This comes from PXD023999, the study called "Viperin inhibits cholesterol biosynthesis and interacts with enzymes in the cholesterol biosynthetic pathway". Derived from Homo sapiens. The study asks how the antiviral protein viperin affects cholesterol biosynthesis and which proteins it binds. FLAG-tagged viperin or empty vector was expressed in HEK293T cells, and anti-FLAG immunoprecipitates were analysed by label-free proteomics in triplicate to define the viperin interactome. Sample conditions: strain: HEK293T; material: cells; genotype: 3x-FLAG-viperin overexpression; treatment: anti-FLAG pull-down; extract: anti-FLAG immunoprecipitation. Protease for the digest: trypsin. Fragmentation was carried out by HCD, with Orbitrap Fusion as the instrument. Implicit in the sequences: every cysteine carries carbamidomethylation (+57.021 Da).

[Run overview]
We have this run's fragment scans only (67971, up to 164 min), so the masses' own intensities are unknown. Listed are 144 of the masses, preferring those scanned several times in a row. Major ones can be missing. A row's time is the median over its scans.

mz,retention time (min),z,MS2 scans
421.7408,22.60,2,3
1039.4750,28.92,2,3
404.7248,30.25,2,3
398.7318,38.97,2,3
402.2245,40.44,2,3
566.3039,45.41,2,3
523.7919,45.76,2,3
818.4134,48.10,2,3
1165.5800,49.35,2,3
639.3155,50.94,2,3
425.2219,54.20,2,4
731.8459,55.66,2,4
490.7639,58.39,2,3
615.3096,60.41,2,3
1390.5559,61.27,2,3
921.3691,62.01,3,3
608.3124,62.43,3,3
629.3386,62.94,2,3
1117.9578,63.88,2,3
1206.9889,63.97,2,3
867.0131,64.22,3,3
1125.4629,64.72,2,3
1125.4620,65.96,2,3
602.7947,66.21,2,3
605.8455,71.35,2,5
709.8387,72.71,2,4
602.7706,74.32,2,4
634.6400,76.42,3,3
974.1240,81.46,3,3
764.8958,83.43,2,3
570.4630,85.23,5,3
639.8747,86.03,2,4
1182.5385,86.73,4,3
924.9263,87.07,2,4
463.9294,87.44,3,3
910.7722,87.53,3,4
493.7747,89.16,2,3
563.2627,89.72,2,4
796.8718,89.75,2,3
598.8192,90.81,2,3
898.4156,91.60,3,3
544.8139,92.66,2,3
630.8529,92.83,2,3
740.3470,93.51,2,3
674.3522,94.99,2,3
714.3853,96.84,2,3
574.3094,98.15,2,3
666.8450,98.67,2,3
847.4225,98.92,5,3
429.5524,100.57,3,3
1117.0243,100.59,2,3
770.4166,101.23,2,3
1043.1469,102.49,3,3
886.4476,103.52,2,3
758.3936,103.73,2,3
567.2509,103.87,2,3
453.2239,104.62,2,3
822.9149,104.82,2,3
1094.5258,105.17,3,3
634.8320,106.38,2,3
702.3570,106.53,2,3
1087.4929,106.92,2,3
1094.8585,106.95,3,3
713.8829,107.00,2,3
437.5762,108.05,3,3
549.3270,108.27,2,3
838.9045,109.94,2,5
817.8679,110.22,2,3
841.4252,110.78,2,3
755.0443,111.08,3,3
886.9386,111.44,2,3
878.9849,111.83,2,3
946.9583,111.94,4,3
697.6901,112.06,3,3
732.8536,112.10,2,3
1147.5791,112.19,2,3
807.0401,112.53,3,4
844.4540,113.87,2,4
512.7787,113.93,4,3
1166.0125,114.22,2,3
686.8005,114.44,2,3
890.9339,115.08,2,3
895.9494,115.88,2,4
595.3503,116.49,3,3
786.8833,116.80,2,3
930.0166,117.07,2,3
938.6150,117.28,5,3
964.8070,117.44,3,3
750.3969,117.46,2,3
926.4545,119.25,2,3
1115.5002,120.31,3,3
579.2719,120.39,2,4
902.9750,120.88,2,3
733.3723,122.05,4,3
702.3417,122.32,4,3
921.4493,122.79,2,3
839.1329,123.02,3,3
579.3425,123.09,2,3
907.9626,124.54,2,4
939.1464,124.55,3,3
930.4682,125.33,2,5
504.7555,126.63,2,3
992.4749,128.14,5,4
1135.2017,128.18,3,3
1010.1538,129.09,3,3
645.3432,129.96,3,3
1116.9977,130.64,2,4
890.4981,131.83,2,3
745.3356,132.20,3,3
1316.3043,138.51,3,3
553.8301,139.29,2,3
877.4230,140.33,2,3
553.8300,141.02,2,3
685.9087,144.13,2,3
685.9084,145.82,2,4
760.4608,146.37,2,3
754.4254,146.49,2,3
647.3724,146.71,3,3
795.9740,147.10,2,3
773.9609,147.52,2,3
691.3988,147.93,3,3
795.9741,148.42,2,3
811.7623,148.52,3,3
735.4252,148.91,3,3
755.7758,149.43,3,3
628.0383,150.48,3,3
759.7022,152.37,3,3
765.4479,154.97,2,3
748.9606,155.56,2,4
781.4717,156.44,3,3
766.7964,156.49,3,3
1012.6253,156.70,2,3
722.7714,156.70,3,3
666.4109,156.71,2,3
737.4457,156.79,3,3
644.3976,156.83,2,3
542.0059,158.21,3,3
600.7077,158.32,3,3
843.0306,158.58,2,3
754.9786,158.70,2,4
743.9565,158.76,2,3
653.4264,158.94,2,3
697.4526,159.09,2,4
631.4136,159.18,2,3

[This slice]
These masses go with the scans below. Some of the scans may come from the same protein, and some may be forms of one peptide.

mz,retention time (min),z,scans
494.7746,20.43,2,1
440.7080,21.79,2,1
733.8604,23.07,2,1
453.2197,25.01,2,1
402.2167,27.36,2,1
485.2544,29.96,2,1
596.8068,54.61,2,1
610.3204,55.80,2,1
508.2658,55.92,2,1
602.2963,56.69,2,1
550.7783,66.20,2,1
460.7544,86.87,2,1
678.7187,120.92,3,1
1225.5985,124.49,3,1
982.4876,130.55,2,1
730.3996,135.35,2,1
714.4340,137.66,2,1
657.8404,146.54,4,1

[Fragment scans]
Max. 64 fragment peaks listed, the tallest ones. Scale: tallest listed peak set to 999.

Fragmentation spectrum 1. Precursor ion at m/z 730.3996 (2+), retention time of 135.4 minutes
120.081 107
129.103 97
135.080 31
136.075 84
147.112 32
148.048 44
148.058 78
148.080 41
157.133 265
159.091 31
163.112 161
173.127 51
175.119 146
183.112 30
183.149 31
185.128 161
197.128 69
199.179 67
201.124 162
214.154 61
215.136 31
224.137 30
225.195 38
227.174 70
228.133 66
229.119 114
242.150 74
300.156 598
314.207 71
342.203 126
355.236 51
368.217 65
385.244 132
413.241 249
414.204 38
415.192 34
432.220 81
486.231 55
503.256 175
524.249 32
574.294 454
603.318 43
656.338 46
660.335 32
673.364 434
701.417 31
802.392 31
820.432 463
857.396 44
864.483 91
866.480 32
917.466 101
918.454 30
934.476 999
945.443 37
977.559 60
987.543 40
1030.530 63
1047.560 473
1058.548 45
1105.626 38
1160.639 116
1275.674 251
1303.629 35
What it could be: {"AIDLLNFVAAQER": "99%"}
Source protein: Cystathionine beta-synthase (CBS, P35520)
Fragment annotation:
mz,ion
120.08,immonium F
157.13,a2
175.12,y1
185.13,b2
199.18,int. LL-CO
201.12,int. ID-CO
227.17,int. LL
228.13,int. LN
229.12,int. ID
242.15,int. VAA
300.16,b3
342.20,int. IDL
385.24,a4
413.24,b4
415.19,y3-NH3
432.22,y3
486.23,y4-NH3
503.26,y4
574.29,y5
656.34,y6-NH3
673.36,y6
820.43,y7
934.48,y8
1030.53,y9-NH3
1047.56,y9
1160.64,y10
1275.67,y11

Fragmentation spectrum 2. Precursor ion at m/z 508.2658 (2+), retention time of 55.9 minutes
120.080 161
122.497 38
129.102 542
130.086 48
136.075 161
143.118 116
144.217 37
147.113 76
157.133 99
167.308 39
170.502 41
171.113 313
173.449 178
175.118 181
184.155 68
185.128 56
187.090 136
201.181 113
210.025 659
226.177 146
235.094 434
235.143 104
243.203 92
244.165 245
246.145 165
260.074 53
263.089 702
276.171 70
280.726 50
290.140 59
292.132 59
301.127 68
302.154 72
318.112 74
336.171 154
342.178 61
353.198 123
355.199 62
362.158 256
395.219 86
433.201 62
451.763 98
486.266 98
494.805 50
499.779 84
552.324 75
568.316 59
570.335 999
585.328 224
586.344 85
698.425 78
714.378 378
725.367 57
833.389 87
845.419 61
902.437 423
What it could be: {"LGMEVNQPK": "99%"}
Source protein: Regulator of nonsense transcripts 2 (UPF2, Q9HAU5)
Fragment annotation:
mz,ion
129.10,y1-H2O
130.09,y1-NH3
143.12,a2
147.11,y1
171.11,b2
244.17,y2
302.15,b3
318.11,int. GME
342.18,int. VNQ
355.20,y3-NH3
486.27,y4
714.38,y6
845.42,y7
902.44,y8

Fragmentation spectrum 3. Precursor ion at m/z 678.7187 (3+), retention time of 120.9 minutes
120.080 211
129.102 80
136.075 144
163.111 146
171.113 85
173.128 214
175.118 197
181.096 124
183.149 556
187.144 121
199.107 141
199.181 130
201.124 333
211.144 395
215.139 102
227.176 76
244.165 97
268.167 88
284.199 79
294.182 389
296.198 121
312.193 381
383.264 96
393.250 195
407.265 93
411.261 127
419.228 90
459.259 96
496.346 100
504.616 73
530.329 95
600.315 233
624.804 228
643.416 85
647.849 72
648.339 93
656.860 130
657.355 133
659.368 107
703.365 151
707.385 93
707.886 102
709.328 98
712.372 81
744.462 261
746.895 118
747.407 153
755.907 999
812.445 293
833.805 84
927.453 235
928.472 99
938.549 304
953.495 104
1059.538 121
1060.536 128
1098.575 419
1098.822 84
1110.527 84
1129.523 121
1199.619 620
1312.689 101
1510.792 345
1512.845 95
What it could be: {"PLTVLPTITCGHTIEILR": "99%"}
Source protein: Cystathionine beta-synthase (CBS, P35520)
Fragment annotation:
mz,ion
171.11,int. PT-CO
173.13,int. TV-CO
175.12,y1
181.10,int. PT-H2O
183.15,a2
187.14,int. LT-CO
199.11,int. PT
199.18,int. IL-CO
201.12,int. TV
211.14,b2
215.14,int. LT
227.18,int. IL
284.20,a3
294.18,b3-H2O
312.19,b3
383.26,a4
393.25,b4-H2O
411.26,b4
530.33,y4
600.32,y10(2+)
643.42,y5
647.85,y11-H2O(2+)
648.34,y11-NH3(2+)
656.86,y11(2+)
707.39,y12(2+)
707.89,y12(2+)+i
744.46,y6
746.90,y13-H2O(2+)
755.91,y13(2+)
812.45,y14(2+)
938.55,y8
1098.58,y9
1199.62,y10
1312.69,y11
1510.79,y13

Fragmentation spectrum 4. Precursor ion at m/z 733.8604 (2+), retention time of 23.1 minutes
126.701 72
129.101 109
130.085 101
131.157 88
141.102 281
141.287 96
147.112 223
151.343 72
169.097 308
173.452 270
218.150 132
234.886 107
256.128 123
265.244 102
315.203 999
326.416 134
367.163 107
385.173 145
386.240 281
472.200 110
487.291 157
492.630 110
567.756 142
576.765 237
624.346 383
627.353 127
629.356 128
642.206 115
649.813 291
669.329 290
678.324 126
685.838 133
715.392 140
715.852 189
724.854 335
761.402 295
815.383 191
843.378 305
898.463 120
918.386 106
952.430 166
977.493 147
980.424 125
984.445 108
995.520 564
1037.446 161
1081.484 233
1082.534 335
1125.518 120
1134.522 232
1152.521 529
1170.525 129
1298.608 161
What it could be: {"PASESPHHHTAPAK": "99%"}
Source protein: Cystathionine beta-synthase (CBS, P35520)
Fragment annotation:
mz,ion
129.10,y1-H2O
130.09,y1-NH3
141.10,a2
147.11,y1
169.10,b2
218.15,y2
256.13,b3
315.20,y3
367.16,b4-H2O
385.17,b4
386.24,y4
472.20,b5
487.29,y5
567.76,b11-H2O(2+)
576.77,b11(2+)
624.35,y6
649.81,y12(2+)
724.85,precursor-H2O(2+)
761.40,y7
815.38,a8
843.38,b8
898.46,y8
977.49,y9-H2O
980.42,b9
995.52,y9
1081.48,b10
1082.53,y10
1134.52,b11-H2O
1152.52,b11
1298.61,y12

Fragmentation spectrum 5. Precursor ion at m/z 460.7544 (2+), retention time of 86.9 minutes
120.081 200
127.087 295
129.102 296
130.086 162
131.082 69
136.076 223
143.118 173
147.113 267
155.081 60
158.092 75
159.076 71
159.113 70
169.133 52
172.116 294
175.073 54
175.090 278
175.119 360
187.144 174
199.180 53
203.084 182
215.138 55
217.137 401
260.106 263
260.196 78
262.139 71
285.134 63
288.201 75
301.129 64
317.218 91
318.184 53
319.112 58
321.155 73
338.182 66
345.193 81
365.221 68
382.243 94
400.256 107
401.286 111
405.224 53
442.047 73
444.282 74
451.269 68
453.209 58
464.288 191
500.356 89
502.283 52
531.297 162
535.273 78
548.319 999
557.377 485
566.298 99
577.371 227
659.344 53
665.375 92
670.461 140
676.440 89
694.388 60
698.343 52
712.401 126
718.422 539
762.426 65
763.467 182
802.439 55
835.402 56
What it could be: {"AMGIPLYR": "99%"}
Source protein: Acetyl-CoA carboxylase 1 (ACACA, Q13085)
Fragment annotation:
mz,ion
136.08,immonium Y
158.09,y1-NH3
175.09,a2
175.12,y1
203.08,b2
260.11,b3
321.16,y2-NH3
338.18,y2
451.27,y3
531.30,y4-NH3
548.32,y4
718.42,y6

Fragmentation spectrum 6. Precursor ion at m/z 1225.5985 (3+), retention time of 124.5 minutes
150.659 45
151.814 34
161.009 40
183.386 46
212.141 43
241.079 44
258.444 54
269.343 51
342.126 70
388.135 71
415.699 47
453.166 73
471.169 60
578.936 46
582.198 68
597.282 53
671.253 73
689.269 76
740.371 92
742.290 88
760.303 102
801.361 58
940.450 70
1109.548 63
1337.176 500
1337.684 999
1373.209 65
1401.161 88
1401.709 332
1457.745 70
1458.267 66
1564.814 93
What it could be: none found

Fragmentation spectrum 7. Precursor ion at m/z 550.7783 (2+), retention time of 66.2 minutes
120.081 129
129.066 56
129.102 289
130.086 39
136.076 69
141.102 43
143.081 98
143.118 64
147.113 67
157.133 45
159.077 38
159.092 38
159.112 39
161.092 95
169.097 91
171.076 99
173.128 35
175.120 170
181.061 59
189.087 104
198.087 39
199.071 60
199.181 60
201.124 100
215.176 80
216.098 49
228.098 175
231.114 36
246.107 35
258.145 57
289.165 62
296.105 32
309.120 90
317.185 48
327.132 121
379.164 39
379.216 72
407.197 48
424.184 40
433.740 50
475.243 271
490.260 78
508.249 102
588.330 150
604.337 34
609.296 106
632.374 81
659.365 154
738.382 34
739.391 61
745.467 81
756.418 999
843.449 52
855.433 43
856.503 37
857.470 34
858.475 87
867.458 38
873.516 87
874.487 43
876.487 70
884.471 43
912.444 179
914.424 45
What it could be: {"ESQPAIWNR": "99%"}
Source protein: Mediator of DNA damage checkpoint protein 1 (MDC1, Q14676)
Fragment annotation:
mz,ion
141.10,int. PA-CO
159.09,immonium W
169.10,int. PA
175.12,y1
189.09,a2
198.09,int. SQ-H2O
199.07,b2-H2O
216.10,int. SQ
289.17,y2
327.13,b3-H2O
424.18,b4-H2O
475.24,y3
588.33,y4
609.30,b6-NH3
659.37,y5
739.39,y6-NH3
756.42,y6
867.46,y7-NH3
884.47,y7

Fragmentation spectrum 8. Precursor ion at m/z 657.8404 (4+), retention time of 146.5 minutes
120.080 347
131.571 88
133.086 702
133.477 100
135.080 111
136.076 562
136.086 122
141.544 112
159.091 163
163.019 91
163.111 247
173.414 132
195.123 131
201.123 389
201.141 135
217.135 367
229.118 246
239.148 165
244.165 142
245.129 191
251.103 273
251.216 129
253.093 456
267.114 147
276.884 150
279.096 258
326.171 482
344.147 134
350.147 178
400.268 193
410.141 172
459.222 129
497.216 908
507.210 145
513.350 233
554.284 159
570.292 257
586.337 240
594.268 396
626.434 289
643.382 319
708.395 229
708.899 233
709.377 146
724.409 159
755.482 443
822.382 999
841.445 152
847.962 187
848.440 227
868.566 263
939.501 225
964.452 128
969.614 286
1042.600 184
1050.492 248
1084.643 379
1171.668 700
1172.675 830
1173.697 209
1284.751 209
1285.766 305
What it could be: {"DHPFPIDIDYMISDTLELLRPK": "99%"}
Source protein: Regulator of nonsense transcripts 2 (UPF2, Q9HAU5)
Fragment annotation:
mz,ion
120.08,immonium F
136.08,immonium Y
201.12,int. IS
217.14,int. PF-CO
229.12,int. ID
244.17,y2
245.13,int. PF
251.10,int. DY-CO
253.09,b2
279.10,int. DY
326.17,int. PID
344.15,int. DID
350.15,b3
400.27,y3
410.14,int. DYM
459.22,b8-H2O(2+)
497.22,b4
507.21,int. DIDY
513.35,y4
554.28,int. PIDID
570.29,int. PFPID
586.34,y10(2+)
594.27,b5
626.43,y5
708.40,y12(2+)
708.90,y12(2+)+i
755.48,y6
822.38,b7
868.57,y7
969.61,y8
1050.49,b9
1084.64,y9
1171.67,y10
1172.68,y10+i
1284.75,y11

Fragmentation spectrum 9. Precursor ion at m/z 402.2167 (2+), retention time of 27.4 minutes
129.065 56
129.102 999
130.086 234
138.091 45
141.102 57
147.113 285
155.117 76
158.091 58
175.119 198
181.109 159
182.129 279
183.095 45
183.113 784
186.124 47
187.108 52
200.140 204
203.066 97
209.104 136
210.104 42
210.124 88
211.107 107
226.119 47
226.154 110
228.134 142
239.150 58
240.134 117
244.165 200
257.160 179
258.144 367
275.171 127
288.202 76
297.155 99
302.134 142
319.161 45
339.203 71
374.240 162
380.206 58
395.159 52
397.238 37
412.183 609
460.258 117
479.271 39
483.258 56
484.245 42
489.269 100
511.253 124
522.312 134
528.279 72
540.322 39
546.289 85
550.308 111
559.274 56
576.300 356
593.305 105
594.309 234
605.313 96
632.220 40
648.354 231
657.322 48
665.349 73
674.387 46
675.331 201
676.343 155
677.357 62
What it could be: {"QVSDVQK": "99%"}
Source protein: Transcription intermediary factor 1-beta (TRIM28, Q13263)
Fragment annotation:
mz,ion
129.10,y1-H2O
130.09,y1-NH3
147.11,y1
200.14,a2
210.12,b2-H2O
211.11,b2-NH3
228.13,b2
257.16,y2-H2O
258.14,y2-NH3
275.17,y2
297.16,b3-H2O
302.13,int. VSD
374.24,y3
412.18,b4-H2O
489.27,y4
511.25,b5-H2O
559.27,y5-NH3
576.30,y5
657.32,b6

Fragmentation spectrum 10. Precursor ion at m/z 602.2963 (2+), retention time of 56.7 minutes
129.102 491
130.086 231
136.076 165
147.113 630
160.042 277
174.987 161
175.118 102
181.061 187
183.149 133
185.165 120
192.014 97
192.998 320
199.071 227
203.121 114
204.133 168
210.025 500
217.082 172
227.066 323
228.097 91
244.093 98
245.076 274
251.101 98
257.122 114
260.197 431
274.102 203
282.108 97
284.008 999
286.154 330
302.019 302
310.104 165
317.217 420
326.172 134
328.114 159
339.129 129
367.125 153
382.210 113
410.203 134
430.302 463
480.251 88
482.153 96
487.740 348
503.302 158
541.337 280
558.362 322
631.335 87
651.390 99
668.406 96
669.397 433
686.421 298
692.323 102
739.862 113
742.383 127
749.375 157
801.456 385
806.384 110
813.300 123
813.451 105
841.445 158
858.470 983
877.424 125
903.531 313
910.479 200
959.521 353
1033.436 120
What it could be: {"EDTGDQQGLLK": "99%"}
Source protein: Chromatin assembly factor 1 subunit A (CHAF1A, Q13111)
Fragment annotation:
mz,ion
129.10,y1-H2O
130.09,y1-NH3
147.11,y1
217.08,a2
227.07,b2-H2O
245.08,b2
260.20,y2
274.10,int. DTG
328.11,b3-H2O
430.30,y4
541.34,y5-NH3
558.36,y5
669.40,y6-NH3
686.42,y6
813.30,b8-H2O
841.45,y8-NH3
858.47,y8
959.52,y9

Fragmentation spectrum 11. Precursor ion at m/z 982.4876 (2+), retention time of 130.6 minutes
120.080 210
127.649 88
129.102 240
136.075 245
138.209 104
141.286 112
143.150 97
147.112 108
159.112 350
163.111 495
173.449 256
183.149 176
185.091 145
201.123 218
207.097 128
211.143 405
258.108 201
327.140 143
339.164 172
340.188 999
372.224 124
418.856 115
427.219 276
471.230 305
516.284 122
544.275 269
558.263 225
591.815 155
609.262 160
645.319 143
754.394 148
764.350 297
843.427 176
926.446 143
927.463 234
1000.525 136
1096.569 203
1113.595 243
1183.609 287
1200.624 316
What it could be: {"QEAKPEAFVLSPLEMSST": "90%"}
Source protein: Mediator of DNA damage checkpoint protein 1 (MDC1, Q14676)
Fragment annotation:
mz,ion
120.08,immonium F
207.10,y2
258.11,b2
340.19,int. PLE
427.22,int. SPLE
471.23,int. PLEM
544.28,int. PEAFV
558.26,int. PLEMS
591.82,b11-H2O(2+)
764.35,y7
1096.57,b10-NH3
1113.60,b10
1183.61,b11-NH3
1200.62,b11

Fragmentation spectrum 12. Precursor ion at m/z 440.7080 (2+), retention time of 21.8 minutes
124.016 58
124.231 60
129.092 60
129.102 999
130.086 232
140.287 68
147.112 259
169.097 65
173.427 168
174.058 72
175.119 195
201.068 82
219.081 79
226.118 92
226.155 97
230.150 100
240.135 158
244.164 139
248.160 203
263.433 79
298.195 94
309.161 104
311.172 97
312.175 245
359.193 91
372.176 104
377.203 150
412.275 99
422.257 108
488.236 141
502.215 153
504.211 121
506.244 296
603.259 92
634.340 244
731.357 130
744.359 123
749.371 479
What it could be: {"MDKEETK": "99%"}
Source protein: Calumenin (CALU, O43852) (or a close relative)
Fragment annotation:
mz,ion
129.10,y1-H2O
130.09,y1-NH3
147.11,y1
219.08,a2
230.15,y2-H2O
248.16,y2
309.16,y5-NH3(2+)
359.19,y3-H2O
377.20,y3
488.24,y4-H2O
502.22,int. DKEE
504.21,b4
506.24,y4
634.34,y5
731.36,y6-H2O
749.37,y6

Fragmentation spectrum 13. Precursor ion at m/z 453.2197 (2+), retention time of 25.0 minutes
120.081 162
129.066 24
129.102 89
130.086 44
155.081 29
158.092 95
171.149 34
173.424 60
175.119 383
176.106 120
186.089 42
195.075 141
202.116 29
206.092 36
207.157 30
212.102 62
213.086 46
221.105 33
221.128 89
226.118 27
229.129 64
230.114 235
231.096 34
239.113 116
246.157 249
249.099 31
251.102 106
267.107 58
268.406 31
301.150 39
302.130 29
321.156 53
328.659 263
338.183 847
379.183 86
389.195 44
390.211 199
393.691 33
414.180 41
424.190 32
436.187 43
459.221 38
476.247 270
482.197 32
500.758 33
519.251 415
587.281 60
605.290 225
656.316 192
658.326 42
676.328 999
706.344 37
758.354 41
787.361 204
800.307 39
What it could be: {"TQAETEAR": "99%"}
Source protein: Protein CIP2A (CIP2A, Q8TCG1)
Fragment annotation:
mz,ion
158.09,y1-NH3
175.12,y1
202.12,a2
212.10,b2-H2O
213.09,b2-NH3
229.13,y2-NH3
230.11,b2
231.10,int. ET
246.16,y2
301.15,b3
393.69,y7-H2O(2+)
459.22,y4-NH3
476.25,y4
587.28,y5-H2O
605.29,y5
676.33,y6
787.36,y7-NH3

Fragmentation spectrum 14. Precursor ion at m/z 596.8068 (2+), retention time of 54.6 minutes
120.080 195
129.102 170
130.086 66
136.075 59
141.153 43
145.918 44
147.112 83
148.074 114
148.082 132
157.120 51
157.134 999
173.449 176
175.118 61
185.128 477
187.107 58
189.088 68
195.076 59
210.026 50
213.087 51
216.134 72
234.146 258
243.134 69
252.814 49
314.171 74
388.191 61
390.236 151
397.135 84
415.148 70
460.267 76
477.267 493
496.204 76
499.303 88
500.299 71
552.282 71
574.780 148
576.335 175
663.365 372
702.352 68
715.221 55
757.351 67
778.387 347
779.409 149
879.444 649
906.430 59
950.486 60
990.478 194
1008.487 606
What it could be: {"ALETDSVSGVSK": "99%"}
Source protein: Polycomb protein SUZ12 (SUZ12, Q15022)
Fragment annotation:
mz,ion
129.10,y1-H2O
130.09,y1-NH3
147.11,y1
157.13,a2
185.13,b2
187.11,int. SV
216.13,y2-H2O
234.15,y2
243.13,int. LE
314.17,b3
390.24,y4
477.27,y5
552.28,y11-H2O(2+)
576.34,y6
663.37,y7
778.39,y8
879.44,y9
990.48,y10-H2O
1008.49,y10

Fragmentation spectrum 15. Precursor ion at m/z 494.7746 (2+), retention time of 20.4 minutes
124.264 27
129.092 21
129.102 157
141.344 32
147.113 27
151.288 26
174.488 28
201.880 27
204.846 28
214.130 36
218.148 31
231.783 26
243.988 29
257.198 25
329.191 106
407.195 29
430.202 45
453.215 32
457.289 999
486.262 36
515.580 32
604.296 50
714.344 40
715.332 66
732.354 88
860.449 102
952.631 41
What it could be: {"KKQEEQAK": "99%"}
Source protein: Regulator of nonsense transcripts 2 (UPF2, Q9HAU5)
Fragment annotation:
mz,ion
129.10,y1-H2O
147.11,y1
218.15,y2
257.20,b2
486.26,precursor-NH3(2+)
604.30,y5
714.34,y6-H2O
715.33,y6-NH3
732.35,y6
860.45,y7

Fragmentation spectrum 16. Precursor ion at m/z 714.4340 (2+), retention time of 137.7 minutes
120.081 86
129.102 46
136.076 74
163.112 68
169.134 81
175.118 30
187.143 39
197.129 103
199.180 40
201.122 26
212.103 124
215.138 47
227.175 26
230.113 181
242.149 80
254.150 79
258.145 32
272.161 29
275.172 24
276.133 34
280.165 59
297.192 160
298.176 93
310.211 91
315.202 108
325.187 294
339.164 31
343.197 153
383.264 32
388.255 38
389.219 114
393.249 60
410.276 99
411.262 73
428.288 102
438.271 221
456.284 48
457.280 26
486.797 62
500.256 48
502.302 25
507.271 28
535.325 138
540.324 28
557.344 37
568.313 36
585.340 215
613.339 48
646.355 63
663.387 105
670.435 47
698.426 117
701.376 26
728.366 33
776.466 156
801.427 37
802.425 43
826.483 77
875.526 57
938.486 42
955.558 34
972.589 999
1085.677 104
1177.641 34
What it could be: {"AGTLLPVIQFLQK": "99%"}
Source protein: Periodic tryptophan protein 2 homolog (PWP2, Q15269)
Fragment annotation:
mz,ion
120.08,immonium F
129.10,y1-H2O
169.13,int. PV-CO
187.14,int. TL-CO
197.13,int. PV
199.18,int. LL-CO
212.10,b3-H2O
215.14,int. TL
227.18,int. LL
230.11,b3
242.15,int. IQ
254.15,int. GTL-H2O
258.15,y2-NH3
272.16,int. GTL
275.17,y2
276.13,int. QF
310.21,int. LPV
315.20,a4
325.19,b4-H2O
343.20,b4
388.26,y3
389.22,int. IQF
428.29,a5
438.27,y7(2+)
456.28,b5
486.80,y8(2+)
502.30,int. IQFL
535.33,y4
585.34,int. PVIQF
646.36,y5-NH3
663.39,y5
698.43,int. PVIQFL
776.47,y6
875.53,y7
955.56,y8-NH3
972.59,y8
1085.68,y9

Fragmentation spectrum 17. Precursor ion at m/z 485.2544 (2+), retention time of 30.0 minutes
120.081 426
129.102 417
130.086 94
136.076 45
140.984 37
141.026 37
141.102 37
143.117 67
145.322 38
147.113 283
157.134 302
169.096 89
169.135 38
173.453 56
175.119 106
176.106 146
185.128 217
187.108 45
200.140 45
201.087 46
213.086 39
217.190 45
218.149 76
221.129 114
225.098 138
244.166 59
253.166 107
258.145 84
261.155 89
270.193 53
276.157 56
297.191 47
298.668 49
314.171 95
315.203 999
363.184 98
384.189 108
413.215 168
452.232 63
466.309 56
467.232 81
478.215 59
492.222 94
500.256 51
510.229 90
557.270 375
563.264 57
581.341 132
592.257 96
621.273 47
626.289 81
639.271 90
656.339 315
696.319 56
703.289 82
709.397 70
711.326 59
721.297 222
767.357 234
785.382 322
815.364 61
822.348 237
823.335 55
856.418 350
What it could be: {"LAEVGSHEK": "99%"}
Source protein: Membrane-associated tyrosine- and threonine-specific cdc2-inhibitory kinase (PKMYT1, Q99640)
Fragment annotation:
mz,ion
129.10,y1-H2O
130.09,y1-NH3
147.11,y1
157.13,a2
185.13,b2
258.15,y2-H2O
276.16,y2
314.17,b3
384.19,y7-H2O(2+)
413.22,y3
557.27,y5
656.34,y6
785.38,y7
856.42,y8

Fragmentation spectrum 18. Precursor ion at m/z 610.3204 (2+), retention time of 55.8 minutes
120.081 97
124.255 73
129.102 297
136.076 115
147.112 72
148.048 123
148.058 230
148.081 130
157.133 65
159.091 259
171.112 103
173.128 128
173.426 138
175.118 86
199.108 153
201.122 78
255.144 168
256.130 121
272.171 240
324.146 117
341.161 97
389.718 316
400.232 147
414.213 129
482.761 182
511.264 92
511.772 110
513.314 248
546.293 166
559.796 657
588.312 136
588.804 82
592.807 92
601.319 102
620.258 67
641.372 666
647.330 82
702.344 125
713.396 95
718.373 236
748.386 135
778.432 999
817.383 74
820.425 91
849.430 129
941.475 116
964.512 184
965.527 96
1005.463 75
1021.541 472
What it could be: {"TPGWHQLQPR": "99%"}
Source protein: Membrane-associated tyrosine- and threonine-specific cdc2-inhibitory kinase (PKMYT1, Q99640)
Fragment annotation:
mz,ion
159.09,immonium W
171.11,a2
175.12,y1
199.11,b2
255.14,y2-NH3
256.13,b3
272.17,y2
324.15,int. WH
341.16,int. PGW
389.72,y6(2+)
400.23,y3
482.76,y7(2+)
511.26,y8(2+)
513.31,y4
559.80,y9(2+)
601.32,precursor-H2O(2+)
641.37,y5
778.43,y6
964.51,y7
1021.54,y8

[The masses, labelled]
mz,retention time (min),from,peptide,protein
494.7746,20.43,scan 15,KKQEEQAK,UPF2
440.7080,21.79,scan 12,MDKEETK,CALU (or a close relative)
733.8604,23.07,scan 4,PASESPHHHTAPAK,CBS
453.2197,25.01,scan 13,TQAETEAR,CIP2A
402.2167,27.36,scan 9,QVSDVQK,TRIM28
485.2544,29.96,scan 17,LAEVGSHEK,PKMYT1
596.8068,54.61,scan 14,ALETDSVSGVSK,SUZ12
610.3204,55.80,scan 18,TPGWHQLQPR,PKMYT1
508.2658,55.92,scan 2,LGMEVNQPK,UPF2
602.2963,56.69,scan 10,EDTGDQQGLLK,CHAF1A
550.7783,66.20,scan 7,ESQPAIWNR,MDC1
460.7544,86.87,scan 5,AMGIPLYR,ACACA
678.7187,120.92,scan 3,PLTVLPTITCGHTIEILR,CBS
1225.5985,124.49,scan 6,no label,-
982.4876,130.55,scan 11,QEAKPEAFVLSPLEMSST,MDC1
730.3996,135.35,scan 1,AIDLLNFVAAQER,CBS
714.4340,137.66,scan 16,AGTLLPVIQFLQK,PWP2
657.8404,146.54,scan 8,DHPFPIDIDYMISDTLELLRPK,UPF2

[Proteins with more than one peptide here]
- Scans 1, 3 and 4: 3 peptides of Cystathionine beta-synthase (CBS, P35520). These scans cover residues 59-72, 422-439 and 536-548 of its 551 residues.
- Scans 2, 8 and 15: 3 peptides of Regulator of nonsense transcripts 2 (UPF2, Q9HAU5). These scans cover residues 103-110, 855-863 and 965-986 of its 1272 residues.
- Scans 7 and 11: 2 peptides of Mediator of DNA damage checkpoint protein 1 (MDC1, Q14676). These scans cover residues 421-429 and 2072-2089 of its 2089 residues.
- Scans 17 and 18: 2 peptides of Membrane-associated tyrosine- and threonine-specific cdc2-inhibitory kinase (PKMYT1, Q99640). These scans cover residues 71-80 and 155-163 of its 499 residues.